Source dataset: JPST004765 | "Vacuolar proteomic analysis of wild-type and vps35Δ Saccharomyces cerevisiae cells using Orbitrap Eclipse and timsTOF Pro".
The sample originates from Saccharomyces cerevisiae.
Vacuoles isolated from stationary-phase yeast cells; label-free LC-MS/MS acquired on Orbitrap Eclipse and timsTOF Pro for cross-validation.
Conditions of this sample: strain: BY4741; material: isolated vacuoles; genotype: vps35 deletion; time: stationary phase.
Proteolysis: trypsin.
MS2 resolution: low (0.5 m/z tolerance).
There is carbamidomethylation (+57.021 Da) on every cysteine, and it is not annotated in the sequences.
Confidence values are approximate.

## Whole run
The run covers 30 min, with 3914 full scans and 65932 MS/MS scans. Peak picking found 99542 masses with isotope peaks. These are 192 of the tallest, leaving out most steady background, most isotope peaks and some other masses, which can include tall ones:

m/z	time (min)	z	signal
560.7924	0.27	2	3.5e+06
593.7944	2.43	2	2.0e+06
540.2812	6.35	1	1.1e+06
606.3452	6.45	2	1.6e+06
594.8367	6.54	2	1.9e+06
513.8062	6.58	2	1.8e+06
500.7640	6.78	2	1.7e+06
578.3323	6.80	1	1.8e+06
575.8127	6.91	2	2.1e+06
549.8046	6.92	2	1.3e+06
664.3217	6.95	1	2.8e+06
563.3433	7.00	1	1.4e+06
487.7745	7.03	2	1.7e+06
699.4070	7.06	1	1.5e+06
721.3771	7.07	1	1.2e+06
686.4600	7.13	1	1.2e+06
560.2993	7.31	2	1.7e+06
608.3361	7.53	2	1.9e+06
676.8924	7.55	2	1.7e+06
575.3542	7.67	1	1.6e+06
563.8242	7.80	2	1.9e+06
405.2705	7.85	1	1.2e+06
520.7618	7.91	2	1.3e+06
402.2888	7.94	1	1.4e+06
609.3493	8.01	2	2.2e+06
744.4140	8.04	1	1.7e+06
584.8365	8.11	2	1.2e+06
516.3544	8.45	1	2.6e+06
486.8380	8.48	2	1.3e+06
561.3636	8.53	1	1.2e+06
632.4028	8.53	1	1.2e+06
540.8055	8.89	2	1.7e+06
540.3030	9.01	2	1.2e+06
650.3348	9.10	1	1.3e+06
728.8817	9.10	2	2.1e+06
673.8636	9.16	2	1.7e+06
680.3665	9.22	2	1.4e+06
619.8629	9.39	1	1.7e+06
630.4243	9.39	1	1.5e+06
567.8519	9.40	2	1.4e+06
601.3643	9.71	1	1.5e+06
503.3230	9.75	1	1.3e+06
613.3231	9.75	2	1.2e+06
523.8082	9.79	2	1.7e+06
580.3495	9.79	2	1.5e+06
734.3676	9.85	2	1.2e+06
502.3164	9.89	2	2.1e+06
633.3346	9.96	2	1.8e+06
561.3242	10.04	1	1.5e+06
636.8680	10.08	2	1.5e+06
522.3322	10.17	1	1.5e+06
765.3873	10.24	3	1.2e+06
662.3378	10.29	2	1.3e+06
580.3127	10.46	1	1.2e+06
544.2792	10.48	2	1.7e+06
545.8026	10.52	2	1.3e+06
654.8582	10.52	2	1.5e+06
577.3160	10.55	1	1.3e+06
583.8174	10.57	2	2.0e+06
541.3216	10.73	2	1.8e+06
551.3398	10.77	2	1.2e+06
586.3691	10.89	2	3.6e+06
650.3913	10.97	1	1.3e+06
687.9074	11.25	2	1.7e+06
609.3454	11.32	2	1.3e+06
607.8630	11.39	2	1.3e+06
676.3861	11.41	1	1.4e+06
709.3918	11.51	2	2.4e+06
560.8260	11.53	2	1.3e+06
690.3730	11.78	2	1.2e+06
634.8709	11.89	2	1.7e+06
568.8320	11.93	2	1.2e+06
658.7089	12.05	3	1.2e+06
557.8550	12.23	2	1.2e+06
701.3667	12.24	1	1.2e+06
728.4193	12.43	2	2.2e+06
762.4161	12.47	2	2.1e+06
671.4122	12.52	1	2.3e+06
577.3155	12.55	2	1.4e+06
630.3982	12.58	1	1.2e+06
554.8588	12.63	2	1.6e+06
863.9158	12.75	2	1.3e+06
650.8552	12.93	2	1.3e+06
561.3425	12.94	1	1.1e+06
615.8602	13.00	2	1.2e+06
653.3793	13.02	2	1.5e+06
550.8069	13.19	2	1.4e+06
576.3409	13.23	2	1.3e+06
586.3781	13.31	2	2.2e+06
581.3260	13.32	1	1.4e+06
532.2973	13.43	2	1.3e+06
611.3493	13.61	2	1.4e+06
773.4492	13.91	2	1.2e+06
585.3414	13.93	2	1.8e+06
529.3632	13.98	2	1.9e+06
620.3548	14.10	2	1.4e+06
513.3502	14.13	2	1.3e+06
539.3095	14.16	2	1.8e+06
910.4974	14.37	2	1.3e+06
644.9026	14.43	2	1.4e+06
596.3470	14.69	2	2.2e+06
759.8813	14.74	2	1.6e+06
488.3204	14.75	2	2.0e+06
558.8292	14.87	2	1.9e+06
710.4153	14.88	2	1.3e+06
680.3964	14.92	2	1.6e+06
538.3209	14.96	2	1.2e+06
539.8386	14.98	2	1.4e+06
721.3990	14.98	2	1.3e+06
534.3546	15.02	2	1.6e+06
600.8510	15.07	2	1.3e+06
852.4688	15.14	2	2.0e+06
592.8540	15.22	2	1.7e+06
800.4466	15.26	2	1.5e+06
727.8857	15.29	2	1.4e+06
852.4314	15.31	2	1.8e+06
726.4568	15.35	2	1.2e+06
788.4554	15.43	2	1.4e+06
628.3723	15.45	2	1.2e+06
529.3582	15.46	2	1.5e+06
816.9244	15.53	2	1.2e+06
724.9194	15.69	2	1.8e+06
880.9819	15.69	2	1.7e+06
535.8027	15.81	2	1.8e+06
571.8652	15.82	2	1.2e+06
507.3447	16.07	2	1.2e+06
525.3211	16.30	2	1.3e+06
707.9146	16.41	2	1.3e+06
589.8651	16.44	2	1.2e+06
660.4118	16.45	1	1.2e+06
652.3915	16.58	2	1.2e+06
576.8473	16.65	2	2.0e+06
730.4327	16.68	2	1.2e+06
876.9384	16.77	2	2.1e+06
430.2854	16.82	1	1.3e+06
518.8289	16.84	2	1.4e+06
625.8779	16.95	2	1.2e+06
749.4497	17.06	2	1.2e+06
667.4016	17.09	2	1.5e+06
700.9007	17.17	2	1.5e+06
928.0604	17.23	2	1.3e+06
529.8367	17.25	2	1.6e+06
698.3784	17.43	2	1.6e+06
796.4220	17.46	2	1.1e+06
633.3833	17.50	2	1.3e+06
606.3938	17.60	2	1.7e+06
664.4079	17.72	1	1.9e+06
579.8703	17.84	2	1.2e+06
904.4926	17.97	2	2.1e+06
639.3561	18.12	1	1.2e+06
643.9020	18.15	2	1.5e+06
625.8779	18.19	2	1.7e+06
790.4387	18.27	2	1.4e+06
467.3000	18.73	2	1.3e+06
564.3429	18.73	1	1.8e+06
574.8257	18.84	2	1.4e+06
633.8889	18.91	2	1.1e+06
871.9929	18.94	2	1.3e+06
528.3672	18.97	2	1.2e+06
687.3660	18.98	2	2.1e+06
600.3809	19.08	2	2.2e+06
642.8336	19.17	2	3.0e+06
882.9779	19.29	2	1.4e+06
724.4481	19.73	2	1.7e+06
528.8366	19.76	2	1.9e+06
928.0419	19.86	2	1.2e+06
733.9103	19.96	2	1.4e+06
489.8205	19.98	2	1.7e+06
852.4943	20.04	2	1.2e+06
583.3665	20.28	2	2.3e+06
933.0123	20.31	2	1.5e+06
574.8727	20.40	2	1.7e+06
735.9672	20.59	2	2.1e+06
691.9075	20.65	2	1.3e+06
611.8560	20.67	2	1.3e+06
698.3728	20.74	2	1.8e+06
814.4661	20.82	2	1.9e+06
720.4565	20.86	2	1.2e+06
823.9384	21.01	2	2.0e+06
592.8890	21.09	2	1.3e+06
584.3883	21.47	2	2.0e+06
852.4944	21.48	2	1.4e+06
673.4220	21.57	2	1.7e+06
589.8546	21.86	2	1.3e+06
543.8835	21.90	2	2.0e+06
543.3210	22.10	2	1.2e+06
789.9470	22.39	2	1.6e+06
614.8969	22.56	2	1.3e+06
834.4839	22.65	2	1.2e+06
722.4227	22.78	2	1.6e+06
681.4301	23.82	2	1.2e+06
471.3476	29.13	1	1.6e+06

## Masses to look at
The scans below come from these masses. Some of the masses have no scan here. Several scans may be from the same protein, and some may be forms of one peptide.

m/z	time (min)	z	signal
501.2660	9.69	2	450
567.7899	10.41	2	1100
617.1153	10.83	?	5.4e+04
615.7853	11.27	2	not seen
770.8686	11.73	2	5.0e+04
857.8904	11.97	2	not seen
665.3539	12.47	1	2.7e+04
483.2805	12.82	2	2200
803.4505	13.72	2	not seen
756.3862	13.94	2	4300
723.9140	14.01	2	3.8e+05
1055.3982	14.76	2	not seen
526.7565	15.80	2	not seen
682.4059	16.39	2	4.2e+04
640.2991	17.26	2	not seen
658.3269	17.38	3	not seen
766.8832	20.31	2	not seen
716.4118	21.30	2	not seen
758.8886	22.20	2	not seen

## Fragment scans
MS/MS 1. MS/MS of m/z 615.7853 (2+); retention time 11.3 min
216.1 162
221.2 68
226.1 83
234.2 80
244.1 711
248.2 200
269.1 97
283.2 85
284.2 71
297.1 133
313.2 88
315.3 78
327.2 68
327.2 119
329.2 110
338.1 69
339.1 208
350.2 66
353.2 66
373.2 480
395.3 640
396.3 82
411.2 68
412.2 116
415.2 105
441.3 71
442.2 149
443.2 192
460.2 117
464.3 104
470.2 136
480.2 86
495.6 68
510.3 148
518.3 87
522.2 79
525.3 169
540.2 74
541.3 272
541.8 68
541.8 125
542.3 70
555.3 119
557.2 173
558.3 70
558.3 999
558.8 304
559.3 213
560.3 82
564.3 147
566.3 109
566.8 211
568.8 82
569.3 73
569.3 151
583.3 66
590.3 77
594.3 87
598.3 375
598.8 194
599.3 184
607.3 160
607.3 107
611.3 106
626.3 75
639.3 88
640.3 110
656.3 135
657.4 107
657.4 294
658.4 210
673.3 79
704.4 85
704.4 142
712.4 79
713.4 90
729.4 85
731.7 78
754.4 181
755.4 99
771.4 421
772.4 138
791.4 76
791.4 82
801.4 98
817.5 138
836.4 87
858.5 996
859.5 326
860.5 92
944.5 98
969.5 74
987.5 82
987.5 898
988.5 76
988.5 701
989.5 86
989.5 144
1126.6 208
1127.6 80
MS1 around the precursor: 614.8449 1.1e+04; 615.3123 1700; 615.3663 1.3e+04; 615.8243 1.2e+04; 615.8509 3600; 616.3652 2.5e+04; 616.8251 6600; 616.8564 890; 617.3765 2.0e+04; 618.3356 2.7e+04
Candidate: NEESNVYFTK
Match probability: 99%
Source protein: Protein DOP1 (DOP1, Q03921)
Matched peaks:
- 248.2: y2
- 395.3: y3
- 558.3: y4
- 657.4: y5
- 771.4: y6
- 858.5: y7
- 987.5: y8
- 558.8: y9++
- 244.1: b2
- 373.2: b3
- 460.2: b4
- 673.3: b6
- 836.4: b7
- 541.3: y4-NH3
- 754.4: y6-NH3
- 969.5: y8-H2O
- 226.1: b2-H2O
- 442.2: b4-H2O
- 443.2: b4-NH3
- 557.2: b5-NH3
- 656.3: b6-NH3
- 216.1: a2
- 396.3: y3 13C
- 755.4: y6-NH3 13C
- 772.4: y6 13C
- 859.5: y7 13C
- 988.5: y8 13C

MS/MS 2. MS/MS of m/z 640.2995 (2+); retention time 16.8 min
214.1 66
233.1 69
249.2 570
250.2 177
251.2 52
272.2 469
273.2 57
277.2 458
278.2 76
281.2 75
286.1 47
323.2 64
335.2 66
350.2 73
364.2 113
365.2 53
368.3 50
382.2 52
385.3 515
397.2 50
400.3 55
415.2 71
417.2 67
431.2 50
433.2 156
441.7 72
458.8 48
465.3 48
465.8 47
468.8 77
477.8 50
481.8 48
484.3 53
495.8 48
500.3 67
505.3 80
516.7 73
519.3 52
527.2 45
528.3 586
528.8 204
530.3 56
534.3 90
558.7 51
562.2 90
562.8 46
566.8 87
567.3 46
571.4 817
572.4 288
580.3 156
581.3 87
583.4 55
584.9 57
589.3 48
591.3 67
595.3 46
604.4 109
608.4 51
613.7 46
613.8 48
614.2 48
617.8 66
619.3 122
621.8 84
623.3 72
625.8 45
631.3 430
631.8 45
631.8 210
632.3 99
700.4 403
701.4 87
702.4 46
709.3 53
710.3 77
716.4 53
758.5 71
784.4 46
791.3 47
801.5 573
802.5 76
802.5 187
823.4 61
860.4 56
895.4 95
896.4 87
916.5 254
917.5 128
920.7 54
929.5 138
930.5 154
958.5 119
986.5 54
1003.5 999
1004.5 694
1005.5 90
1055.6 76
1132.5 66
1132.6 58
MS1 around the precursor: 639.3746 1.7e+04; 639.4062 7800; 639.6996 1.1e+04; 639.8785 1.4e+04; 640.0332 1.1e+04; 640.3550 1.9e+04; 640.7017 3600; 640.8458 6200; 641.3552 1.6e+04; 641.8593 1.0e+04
Candidate: FESDTEWIPR
Match probability: 99%
Source protein: SWIRM domain-containing protein FUN19 (FUN19, P28003)
Matched peaks:
- 272.2: y2
- 385.3: y3
- 571.4: y4
- 700.4: y5
- 801.5: y6
- 916.5: y7
- 1003.5: y8
- 1132.5: y9
- 566.8: y9++
- 277.2: b2
- 364.2: b3
- 580.3: b5
- 709.3: b6
- 895.4: b7
- 368.3: y3-NH3
- 784.4: y6-NH3
- 986.5: y8-NH3
- 562.2: b5-H2O
- 249.2: a2
- 631.3: prec-H2O++
- 572.4: y4 13C
- 701.4: y5 13C
- 802.5: y6 13C
- 917.5: y7 13C
- 1004.5: y8 13C

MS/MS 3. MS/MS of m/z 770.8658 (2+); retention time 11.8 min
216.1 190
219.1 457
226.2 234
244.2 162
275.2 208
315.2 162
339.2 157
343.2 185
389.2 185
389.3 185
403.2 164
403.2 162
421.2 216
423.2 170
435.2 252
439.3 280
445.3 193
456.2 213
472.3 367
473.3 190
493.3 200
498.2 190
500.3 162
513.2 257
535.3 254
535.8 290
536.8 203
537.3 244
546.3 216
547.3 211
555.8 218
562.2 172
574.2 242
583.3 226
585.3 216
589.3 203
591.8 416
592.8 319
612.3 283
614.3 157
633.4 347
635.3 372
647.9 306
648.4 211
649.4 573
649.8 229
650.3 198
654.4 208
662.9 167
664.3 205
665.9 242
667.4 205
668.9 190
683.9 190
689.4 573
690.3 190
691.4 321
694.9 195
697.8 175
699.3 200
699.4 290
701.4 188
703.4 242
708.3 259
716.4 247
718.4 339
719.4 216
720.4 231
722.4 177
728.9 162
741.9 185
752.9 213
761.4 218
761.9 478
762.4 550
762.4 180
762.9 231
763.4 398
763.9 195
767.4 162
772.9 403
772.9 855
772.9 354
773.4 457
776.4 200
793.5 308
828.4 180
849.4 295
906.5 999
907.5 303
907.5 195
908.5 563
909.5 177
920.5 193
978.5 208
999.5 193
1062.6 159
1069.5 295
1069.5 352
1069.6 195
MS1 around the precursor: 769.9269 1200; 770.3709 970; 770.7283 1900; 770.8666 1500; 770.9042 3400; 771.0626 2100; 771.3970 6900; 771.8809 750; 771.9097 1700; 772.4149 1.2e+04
Candidate: GSVDLYGCGEDLKK
Match probability: 99%
Source protein: Protein DOP1 (DOP1, Q03921)
Matched peaks:
- 275.2: y2
- 689.4: y6
- 849.4: y7
- 906.5: y8
- 1069.5: y9
- 535.3: y9++
- 591.8: y10++
- 649.4: y11++
- 244.2: b3
- 472.3: b5
- 635.3: b6
- 226.2: b3-H2O
- 216.1: a3
- 761.9: prec-H2O++
- 690.3: y6 13C
- 907.5: y8 13C

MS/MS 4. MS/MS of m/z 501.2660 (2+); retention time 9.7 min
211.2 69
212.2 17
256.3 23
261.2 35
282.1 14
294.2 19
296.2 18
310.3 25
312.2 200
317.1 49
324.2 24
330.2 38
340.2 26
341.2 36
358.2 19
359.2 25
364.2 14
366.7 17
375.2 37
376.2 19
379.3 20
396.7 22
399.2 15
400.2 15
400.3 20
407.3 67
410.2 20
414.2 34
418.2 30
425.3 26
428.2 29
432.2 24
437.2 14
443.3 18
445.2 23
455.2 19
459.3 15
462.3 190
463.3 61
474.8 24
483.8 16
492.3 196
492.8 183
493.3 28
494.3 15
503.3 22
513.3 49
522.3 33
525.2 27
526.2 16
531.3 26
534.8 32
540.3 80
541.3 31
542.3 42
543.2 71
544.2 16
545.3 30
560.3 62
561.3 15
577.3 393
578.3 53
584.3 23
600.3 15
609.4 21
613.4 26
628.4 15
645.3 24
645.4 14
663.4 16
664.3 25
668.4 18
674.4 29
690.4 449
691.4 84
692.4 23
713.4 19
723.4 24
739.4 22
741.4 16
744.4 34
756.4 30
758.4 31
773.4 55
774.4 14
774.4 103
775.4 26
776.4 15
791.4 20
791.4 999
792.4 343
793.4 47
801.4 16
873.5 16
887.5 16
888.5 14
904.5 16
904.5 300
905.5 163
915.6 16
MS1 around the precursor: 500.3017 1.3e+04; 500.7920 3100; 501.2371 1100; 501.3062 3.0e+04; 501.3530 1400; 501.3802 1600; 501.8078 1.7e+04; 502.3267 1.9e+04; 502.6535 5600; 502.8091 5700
Candidate: PLTIDSNNK
Match probability: 99%
Source protein: Protein DOP1 (DOP1, Q03921)
Matched peaks:
- 261.2: y2
- 375.2: y3
- 462.3: y4
- 577.3: y5
- 690.4: y6
- 791.4: y7
- 904.5: y8
- 211.2: b2
- 312.2: b3
- 425.3: b4
- 540.3: b5
- 445.2: y4-NH3
- 560.3: y5-NH3
- 773.4: y7-H2O
- 774.4: y7-NH3
- 407.3: b4-H2O
- 522.3: b5-H2O
- 609.4: b6-H2O
- 723.4: b7-H2O
- 492.3: prec-H2O++
- 463.3: y4 13C
- 541.3: b5 13C
- 561.3: y5-NH3 13C
- 578.3: y5 13C
- 691.4: y6 13C
- 775.4: y7-NH3 13C
- 792.4: y7 13C
- 905.5: y8 13C

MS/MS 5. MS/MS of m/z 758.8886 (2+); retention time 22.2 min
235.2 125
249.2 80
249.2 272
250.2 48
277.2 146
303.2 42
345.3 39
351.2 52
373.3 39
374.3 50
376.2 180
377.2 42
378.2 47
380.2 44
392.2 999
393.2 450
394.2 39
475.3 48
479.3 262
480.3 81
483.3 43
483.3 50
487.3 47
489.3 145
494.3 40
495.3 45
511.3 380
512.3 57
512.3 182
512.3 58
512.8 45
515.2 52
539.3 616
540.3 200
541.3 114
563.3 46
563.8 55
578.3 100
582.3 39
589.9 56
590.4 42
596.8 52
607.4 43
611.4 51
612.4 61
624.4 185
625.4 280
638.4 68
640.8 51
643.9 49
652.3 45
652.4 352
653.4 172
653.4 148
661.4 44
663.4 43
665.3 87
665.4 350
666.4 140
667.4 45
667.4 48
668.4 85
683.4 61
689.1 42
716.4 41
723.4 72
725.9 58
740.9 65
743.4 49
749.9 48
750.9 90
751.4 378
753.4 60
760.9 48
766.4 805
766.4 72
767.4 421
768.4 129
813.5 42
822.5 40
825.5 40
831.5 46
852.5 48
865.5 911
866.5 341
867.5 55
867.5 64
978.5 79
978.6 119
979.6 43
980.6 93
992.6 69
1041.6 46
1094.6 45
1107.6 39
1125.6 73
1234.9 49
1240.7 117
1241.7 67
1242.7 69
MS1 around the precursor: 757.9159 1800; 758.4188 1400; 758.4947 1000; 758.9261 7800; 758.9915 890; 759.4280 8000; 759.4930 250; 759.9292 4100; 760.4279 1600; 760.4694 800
Candidate: YIDFLVTSVSNMK
Match probability: 99%
Source protein: Protein DOP1 (DOP1, Q03921)
Matched peaks:
- 479.3: y4
- 578.3: y5
- 665.4: y6
- 766.4: y7
- 865.5: y8
- 978.6: y9
- 1240.7: y11
- 277.2: b2
- 539.3: b4
- 652.4: b5
- 751.4: b6
- 852.5: b7
- 668.4: y12-H2O++
- 249.2: a2
- 511.3: a4
- 624.4: a5
- 723.4: a6
- 392.2: y3 or b3
- 480.3: y4 13C
- 540.3: b4 13C
- 653.4: b5 13C
- 666.4: y6 13C
- 866.5: y8 13C
- 979.6: y9 13C
- 1241.7: y11 13C

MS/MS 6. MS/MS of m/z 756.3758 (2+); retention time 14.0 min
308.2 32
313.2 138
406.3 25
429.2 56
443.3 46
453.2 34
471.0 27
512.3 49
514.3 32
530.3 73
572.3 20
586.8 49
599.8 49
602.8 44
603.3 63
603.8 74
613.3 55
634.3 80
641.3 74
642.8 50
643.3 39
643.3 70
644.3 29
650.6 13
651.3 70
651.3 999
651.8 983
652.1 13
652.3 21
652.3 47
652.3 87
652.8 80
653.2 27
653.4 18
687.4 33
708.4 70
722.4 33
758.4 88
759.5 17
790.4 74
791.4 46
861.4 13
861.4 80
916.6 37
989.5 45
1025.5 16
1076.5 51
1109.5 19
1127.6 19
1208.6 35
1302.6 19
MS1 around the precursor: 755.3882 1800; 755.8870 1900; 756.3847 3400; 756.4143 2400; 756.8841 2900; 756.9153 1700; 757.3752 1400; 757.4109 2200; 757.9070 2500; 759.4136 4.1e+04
Candidate: PIPQSQAFEAMHR
Match probability: 99%
Source protein: Putative pyridoxal reductase (YPR127W, Q06494)
Matched peaks:
- 443.3: y3
- 514.3: y4
- 643.3: y5
- 790.4: y6
- 861.4: y7
- 989.5: y8
- 1076.5: y9
- 602.8: y10++
- 308.2: b3
- 651.3: b6
- 722.4: b7
- 634.3: b6-NH3
- 644.3: y5 13C
- 791.4: y6 13C

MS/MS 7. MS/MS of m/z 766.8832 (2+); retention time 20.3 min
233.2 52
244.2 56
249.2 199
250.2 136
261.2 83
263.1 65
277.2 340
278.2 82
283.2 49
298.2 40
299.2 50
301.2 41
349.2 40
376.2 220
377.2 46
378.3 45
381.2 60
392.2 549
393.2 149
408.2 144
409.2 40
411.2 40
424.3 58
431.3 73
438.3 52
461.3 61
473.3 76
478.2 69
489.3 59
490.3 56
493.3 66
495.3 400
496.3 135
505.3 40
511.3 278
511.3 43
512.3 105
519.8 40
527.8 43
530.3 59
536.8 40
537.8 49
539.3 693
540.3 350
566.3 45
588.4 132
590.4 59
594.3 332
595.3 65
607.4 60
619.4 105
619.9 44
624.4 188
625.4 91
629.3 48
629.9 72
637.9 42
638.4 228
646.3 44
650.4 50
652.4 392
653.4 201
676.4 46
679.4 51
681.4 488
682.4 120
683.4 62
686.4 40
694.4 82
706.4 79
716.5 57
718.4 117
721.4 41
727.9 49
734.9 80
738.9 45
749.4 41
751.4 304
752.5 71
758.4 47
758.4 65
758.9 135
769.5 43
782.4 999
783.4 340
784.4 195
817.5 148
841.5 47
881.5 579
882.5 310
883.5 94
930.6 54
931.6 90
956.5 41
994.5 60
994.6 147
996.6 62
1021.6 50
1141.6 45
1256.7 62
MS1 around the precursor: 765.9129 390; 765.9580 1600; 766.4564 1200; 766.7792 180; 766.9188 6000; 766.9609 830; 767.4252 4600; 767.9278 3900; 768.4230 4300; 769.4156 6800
Relative to scan 5, this peptide measures about 15.99 Da heavier. The peaks in common include that scan's b2, b4, b5 and b6. Moved by the same mass: scan 5's y4 to 495.3, y5 to 594.3, y6 to 681.4, y7 to 782.4, y8 to 881.5.
Candidate: YIDFLVTSVSNM[Oxidation]K
Match probability: 99%
Source protein: Protein DOP1 (DOP1, Q03921)
Matched peaks:
- 408.2: y3
- 495.3: y4
- 594.3: y5
- 681.4: y6
- 782.4: y7
- 881.5: y8
- 994.6: y9
- 1141.6: y10
- 1256.7: y11
- 277.2: b2
- 392.2: b3
- 539.3: b4
- 652.4: b5
- 751.4: b6
- 478.2: y4-NH3
- 249.2: a2
- 511.3: a4
- 624.4: a5
- 393.2: b3 13C
- 409.2: y3 13C
- 496.3: y4 13C
- 595.3: y5 13C
- 653.4: b5 13C
- 682.4: y6 13C
- 752.5: b6 13C
- 783.4: y7 13C
- 882.5: y8 13C

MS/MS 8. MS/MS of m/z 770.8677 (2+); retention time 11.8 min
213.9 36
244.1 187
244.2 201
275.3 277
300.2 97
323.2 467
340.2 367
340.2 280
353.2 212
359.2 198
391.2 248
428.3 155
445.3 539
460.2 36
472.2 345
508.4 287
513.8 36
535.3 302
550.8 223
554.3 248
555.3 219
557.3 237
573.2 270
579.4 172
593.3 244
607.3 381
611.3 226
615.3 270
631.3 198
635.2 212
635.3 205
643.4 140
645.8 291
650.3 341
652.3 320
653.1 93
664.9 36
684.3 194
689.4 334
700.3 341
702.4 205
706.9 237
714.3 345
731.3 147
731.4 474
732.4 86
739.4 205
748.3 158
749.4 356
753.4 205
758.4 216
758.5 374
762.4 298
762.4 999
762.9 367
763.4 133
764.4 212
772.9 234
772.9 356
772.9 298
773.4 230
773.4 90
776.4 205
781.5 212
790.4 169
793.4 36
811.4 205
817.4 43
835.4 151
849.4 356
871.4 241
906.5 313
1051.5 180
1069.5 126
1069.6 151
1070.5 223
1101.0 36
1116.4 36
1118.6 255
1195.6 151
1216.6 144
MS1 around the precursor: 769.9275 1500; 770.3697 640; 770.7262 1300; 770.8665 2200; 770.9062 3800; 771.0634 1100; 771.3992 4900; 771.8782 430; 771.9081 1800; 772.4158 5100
The same precursor as scan 3 and at about the same time. Shared peaks include scan 3's b5, b6, y2, y6, y7, y8, y9 and y9++.
Candidate: GSVDLYGCGEDLKK
Match probability: 98%
Source protein: Protein DOP1 (DOP1, Q03921)
Matched peaks:
- 275.3: y2
- 689.4: y6
- 849.4: y7
- 906.5: y8
- 1069.6: y9
- 535.3: y9++
- 244.2: b3
- 359.2: b4
- 472.2: b5
- 635.2: b6
- 615.3: y5-NH3
- 1051.5: y9-H2O

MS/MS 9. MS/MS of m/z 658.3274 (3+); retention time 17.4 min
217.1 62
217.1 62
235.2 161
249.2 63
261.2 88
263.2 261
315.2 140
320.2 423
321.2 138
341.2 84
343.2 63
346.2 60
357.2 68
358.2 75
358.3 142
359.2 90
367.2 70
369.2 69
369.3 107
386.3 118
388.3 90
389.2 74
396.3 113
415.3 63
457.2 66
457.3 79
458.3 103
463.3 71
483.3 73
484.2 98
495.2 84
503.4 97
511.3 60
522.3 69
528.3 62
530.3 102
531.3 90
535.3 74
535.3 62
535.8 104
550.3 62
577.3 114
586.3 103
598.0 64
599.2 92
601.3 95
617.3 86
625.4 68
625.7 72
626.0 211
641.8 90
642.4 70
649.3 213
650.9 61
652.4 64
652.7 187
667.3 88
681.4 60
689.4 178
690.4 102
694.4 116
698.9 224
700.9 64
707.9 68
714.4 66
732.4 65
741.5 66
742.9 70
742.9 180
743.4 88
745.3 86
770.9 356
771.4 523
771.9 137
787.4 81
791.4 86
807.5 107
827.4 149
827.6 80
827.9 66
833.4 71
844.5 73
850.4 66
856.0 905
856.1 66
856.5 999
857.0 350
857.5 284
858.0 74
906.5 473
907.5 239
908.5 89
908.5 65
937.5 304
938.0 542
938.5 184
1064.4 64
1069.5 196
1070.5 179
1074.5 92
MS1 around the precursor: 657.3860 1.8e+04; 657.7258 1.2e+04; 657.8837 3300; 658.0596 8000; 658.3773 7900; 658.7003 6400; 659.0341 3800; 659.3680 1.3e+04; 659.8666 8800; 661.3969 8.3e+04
Relative to scan 8, this peptide measures about 432.24 Da heavier. Shared peaks include scan 8's y6, y8, y9 and y9++. Shifted by that mass: that scan's b4 to 791.4 (b8 here).
Candidate: VYGLGSVDLYGCGEDLKK
Match probability: 99%
Source protein: Protein DOP1 (DOP1, Q03921)
Matched peaks:
- 388.3: y3
- 503.4: y4
- 689.4: y6
- 906.5: y8
- 1069.5: y9
- 535.3: y9++
- 649.3: y11++
- 698.9: y12++
- 770.9: y14++
- 827.4: y15++
- 856.0: y16++
- 937.5: y17++
- 263.2: b2
- 320.2: b3
- 577.3: b6
- 791.4: b8
- 415.3: b4-H2O
- 235.2: a2
- 652.7: prec-H2O+++
- 690.4: y6 13C
- 907.5: y8 13C

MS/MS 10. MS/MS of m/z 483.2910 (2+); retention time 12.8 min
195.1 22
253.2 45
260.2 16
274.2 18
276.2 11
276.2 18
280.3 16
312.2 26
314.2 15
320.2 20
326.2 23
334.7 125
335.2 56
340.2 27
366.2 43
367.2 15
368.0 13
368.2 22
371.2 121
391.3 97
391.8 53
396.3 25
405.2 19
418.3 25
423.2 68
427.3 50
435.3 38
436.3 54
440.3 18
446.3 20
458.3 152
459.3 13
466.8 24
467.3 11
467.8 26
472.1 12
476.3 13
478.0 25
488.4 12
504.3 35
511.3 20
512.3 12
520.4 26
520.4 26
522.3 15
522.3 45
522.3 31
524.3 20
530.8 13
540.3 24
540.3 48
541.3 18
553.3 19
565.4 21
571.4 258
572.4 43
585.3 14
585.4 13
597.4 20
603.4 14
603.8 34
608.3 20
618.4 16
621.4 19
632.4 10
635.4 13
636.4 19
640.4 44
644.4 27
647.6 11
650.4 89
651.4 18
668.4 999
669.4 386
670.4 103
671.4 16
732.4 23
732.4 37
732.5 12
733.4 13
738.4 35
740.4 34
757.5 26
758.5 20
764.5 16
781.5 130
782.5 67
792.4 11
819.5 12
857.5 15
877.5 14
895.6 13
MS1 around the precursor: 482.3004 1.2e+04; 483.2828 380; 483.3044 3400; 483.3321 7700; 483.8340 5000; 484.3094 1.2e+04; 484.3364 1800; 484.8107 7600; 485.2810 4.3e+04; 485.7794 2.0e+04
Candidate: ALLPLSHSK
Match probability: 99%
Source protein: Protein DOP1 (DOP1, Q03921)
Matched peaks:
- 371.2: y3
- 458.3: y4
- 571.4: y5
- 668.4: y6
- 334.7: y6++
- 781.5: y7
- 391.3: y7++
- 732.4: b7
- 650.4: y6-H2O
- 459.3: y4 13C
- 572.4: y5 13C
- 669.4: y6 13C
- 782.5: y7 13C

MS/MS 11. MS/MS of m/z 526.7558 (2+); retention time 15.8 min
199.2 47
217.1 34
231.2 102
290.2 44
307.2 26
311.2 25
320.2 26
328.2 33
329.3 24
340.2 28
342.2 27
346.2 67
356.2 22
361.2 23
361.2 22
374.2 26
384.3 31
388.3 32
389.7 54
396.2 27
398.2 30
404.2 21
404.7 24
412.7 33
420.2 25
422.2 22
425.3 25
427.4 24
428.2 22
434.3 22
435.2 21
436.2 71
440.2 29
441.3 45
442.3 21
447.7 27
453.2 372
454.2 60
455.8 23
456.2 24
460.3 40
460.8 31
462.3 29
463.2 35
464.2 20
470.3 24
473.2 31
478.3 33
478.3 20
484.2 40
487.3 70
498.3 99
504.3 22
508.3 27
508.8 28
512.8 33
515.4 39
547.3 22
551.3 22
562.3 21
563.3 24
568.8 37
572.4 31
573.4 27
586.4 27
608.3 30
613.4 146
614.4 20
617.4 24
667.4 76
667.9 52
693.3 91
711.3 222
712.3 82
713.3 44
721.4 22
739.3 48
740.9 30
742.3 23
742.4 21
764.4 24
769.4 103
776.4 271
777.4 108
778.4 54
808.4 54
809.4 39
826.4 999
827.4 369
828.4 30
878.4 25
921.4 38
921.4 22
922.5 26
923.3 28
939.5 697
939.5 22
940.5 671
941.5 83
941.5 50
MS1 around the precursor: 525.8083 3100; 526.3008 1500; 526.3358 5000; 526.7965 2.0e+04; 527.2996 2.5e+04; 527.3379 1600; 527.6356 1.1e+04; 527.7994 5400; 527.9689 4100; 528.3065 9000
Candidate: no reliable match

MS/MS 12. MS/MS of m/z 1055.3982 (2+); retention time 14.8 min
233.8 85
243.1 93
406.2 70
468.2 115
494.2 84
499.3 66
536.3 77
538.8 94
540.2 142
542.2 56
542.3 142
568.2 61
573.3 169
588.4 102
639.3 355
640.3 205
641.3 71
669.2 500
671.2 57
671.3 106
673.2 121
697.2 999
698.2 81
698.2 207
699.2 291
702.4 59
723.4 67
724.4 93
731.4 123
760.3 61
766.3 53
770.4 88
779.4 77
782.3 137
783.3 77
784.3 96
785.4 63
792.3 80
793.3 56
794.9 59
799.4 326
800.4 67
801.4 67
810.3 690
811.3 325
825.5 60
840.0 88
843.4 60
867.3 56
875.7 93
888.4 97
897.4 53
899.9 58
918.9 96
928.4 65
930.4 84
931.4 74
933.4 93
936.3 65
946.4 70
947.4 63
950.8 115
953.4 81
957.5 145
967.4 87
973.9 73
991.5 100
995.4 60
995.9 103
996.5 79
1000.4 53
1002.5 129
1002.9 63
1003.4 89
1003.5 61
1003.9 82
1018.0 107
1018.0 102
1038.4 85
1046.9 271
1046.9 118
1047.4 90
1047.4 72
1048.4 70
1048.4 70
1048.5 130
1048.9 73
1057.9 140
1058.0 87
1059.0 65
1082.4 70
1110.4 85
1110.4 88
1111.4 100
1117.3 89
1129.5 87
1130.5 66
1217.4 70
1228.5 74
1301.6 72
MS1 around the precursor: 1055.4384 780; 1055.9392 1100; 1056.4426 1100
Candidate: unassigned

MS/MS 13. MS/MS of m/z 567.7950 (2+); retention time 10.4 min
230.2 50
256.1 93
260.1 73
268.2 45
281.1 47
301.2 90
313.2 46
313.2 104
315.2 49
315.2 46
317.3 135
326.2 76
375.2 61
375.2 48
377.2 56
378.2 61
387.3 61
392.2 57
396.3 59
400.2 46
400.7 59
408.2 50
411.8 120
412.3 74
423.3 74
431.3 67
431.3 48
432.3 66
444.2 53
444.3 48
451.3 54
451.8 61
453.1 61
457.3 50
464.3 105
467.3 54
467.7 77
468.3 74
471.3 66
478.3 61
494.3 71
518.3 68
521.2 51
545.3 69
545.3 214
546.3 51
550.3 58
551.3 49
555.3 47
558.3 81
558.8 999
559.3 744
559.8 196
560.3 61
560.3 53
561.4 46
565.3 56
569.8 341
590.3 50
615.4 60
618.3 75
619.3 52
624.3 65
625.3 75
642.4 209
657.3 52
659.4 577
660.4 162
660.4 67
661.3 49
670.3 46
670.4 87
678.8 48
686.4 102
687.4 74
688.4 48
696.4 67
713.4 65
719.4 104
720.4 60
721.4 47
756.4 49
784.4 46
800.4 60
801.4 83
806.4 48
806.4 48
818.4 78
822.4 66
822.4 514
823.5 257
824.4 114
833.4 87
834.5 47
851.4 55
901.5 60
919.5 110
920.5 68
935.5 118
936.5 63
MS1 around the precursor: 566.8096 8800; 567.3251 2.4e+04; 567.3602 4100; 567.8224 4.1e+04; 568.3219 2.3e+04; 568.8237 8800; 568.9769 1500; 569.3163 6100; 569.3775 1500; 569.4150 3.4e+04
Candidate: QALYNNNLGK
Match probability: 99%
Source protein: SWIRM domain-containing protein FUN19 (FUN19, P28003)
Matched peaks:
- 317.3: y3
- 431.3: y4
- 545.3: y5
- 659.4: y6
- 822.4: y7
- 411.8: y7++
- 935.5: y8
- 313.2: b3
- 590.3: b5
- 818.4: b7
- 642.4: y6-NH3
- 686.4: b6-H2O
- 800.4: b7-H2O
- 801.4: b7-NH3
- 558.8: prec-H2O++
- 546.3: y5 13C
- 660.4: y6 13C
- 823.5: y7 13C
- 936.5: y8 13C

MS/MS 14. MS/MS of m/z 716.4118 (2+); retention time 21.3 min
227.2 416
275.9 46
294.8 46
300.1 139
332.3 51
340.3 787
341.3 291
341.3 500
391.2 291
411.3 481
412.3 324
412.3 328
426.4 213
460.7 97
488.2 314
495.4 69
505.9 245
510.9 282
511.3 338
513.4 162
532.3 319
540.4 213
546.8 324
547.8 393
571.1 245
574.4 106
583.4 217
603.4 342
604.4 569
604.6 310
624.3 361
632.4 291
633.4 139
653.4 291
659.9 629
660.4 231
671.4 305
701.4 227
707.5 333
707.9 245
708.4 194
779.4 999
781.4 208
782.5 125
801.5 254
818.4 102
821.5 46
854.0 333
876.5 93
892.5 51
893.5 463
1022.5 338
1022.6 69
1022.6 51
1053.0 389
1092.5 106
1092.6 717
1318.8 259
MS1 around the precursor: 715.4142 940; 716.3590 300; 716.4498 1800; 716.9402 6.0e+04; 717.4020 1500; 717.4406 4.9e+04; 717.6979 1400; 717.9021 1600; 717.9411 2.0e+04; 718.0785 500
Candidate: LLIAELFQNDKK
Match probability: 99%
Source protein: Protein DOP1 (DOP1, Q03921)
Matched peaks:
- 632.4: y5
- 779.4: y6
- 892.5: y7
- 511.3: y8++
- 1092.6: y9
- 546.8: y9++
- 603.4: y10++
- 1318.8: y11
- 659.9: y11++
- 227.2: b2
- 340.3: b3
- 411.3: b4
- 540.4: b5
- 653.4: b6
- 707.5: prec-H2O++
- 633.4: y5 13C

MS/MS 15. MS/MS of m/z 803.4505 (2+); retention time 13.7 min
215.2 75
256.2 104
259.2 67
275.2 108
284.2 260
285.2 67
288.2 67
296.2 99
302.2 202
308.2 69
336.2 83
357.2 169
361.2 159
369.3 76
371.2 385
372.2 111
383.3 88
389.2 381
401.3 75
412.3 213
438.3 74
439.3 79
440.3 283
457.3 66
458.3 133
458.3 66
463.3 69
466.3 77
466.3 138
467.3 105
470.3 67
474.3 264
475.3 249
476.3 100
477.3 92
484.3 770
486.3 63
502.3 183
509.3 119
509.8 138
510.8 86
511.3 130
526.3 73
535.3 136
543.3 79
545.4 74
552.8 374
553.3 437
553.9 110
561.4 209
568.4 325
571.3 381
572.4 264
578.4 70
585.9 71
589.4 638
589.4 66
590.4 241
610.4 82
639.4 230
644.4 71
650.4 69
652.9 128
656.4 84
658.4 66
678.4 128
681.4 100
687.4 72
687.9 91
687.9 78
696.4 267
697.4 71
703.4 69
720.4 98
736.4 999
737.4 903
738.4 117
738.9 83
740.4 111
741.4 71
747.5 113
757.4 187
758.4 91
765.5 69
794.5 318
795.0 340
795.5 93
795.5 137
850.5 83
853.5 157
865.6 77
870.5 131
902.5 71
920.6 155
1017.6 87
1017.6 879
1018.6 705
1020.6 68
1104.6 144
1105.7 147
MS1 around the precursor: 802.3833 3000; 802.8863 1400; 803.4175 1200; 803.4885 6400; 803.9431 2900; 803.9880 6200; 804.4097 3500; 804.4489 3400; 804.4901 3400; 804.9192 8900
Candidate: LTSSLSPALPAGVHQK
Match probability: 99%
Source protein: Protein DOP1 (DOP1, Q03921)
Matched peaks:
- 275.2: y2
- 412.3: y3
- 511.3: y4
- 568.4: y5
- 639.4: y6
- 736.4: y7
- 920.6: y9
- 1017.6: y10
- 509.3: y10++
- 1104.6: y11
- 552.8: y11++
- 652.9: y13++
- 696.4: y14++
- 215.2: b2
- 302.2: b3
- 389.2: b4
- 502.3: b5
- 589.4: b6
- 757.4: b8
- 870.5: b9
- 284.2: b3-H2O
- 371.2: b4-H2O
- 484.3: b5-H2O
- 571.3: b6-H2O
- 1020.6: b11-H2O
- 361.2: a4
- 474.3: a5
- 561.4: a6
- 658.4: a7
- 794.5: prec-H2O++
- 372.2: b4-H2O 13C
- 758.4: b8 13C
- 1018.6: y10 13C

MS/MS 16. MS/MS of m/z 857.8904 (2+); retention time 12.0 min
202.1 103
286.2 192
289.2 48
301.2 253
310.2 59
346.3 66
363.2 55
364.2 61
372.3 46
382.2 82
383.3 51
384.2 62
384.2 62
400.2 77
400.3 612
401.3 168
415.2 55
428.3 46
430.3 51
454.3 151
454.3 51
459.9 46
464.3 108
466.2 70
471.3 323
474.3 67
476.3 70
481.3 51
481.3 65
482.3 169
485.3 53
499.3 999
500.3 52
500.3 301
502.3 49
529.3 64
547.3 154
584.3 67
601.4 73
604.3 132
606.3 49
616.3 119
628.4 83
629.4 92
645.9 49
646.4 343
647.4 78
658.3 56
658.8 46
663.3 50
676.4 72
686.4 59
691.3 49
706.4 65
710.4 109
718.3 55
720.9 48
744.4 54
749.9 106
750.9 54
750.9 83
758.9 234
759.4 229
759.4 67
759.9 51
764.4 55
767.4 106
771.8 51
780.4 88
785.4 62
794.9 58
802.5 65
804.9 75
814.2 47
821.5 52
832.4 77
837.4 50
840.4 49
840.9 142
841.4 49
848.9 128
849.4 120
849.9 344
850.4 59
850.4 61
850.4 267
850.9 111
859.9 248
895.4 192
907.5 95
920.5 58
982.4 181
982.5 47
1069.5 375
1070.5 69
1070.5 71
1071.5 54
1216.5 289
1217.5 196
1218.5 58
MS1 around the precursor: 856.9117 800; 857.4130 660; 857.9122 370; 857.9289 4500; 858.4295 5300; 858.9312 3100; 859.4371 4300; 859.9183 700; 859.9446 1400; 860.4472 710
Candidate: VVSNVFSSDSSNEESK
Match probability: 99%
Source protein: Protein DOP1 (DOP1, Q03921)
Matched peaks:
- 363.2: y3
- 606.3: y5
- 780.4: y7
- 895.4: y8
- 982.4: y9
- 1069.5: y10
- 1216.5: y11
- 658.3: y12++
- 758.9: y14++
- 286.2: b3
- 400.3: b4
- 499.3: b5
- 646.4: b6
- 346.3: y3-NH3
- 474.3: y4-H2O
- 676.4: y6-NH3
- 749.9: y14-H2O++
- 382.2: b4-H2O
- 481.3: b5-H2O
- 482.3: b5-NH3
- 628.4: b6-H2O
- 629.4: b6-NH3
- 802.5: b8-H2O
- 372.3: a4
- 471.3: a5
- 907.5: a9
- 848.9: prec-H2O++
- 401.3: b4 13C
- 500.3: b5 13C
- 647.4: b6 13C
- 1070.5: y10 13C
- 1217.5: y11 13C

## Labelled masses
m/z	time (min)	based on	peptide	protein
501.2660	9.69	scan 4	PLTIDSNNK	DOP1
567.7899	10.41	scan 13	QALYNNNLGK	FUN19
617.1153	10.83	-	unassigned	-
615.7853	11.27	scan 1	NEESNVYFTK	DOP1
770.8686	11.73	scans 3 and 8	GSVDLYGCGEDLKK	DOP1
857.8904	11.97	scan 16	VVSNVFSSDSSNEESK	DOP1
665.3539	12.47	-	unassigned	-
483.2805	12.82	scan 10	ALLPLSHSK	DOP1
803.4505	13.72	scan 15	LTSSLSPALPAGVHQK	DOP1
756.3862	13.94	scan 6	PIPQSQAFEAMHR	YPR127W
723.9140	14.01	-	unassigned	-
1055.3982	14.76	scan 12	unassigned	-
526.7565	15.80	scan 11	unassigned	-
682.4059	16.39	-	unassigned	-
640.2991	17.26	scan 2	FESDTEWIPR	FUN19
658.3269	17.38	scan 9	VYGLGSVDLYGCGEDLKK	DOP1
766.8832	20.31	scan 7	YIDFLVTSVSNM[Oxidation]K	DOP1
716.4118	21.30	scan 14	LLIAELFQNDKK	DOP1
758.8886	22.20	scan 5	YIDFLVTSVSNMK	DOP1

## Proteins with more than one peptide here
- Scans 1, 3, 4, 5, 7, 8, 9, 10, 14, 15 and 16: 9 peptides of Protein DOP1 (DOP1, Q03921). These scans cover residues 7-15, 79-94, 378-387, 541-549, 978-990, 1085-1100, 1411-1422 and 1677-1694 of its 1698 residues.
- Scans 2 and 13: 2 peptides of SWIRM domain-containing protein FUN19 (FUN19, P28003). These scans cover residues 225-244 of its 413 residues.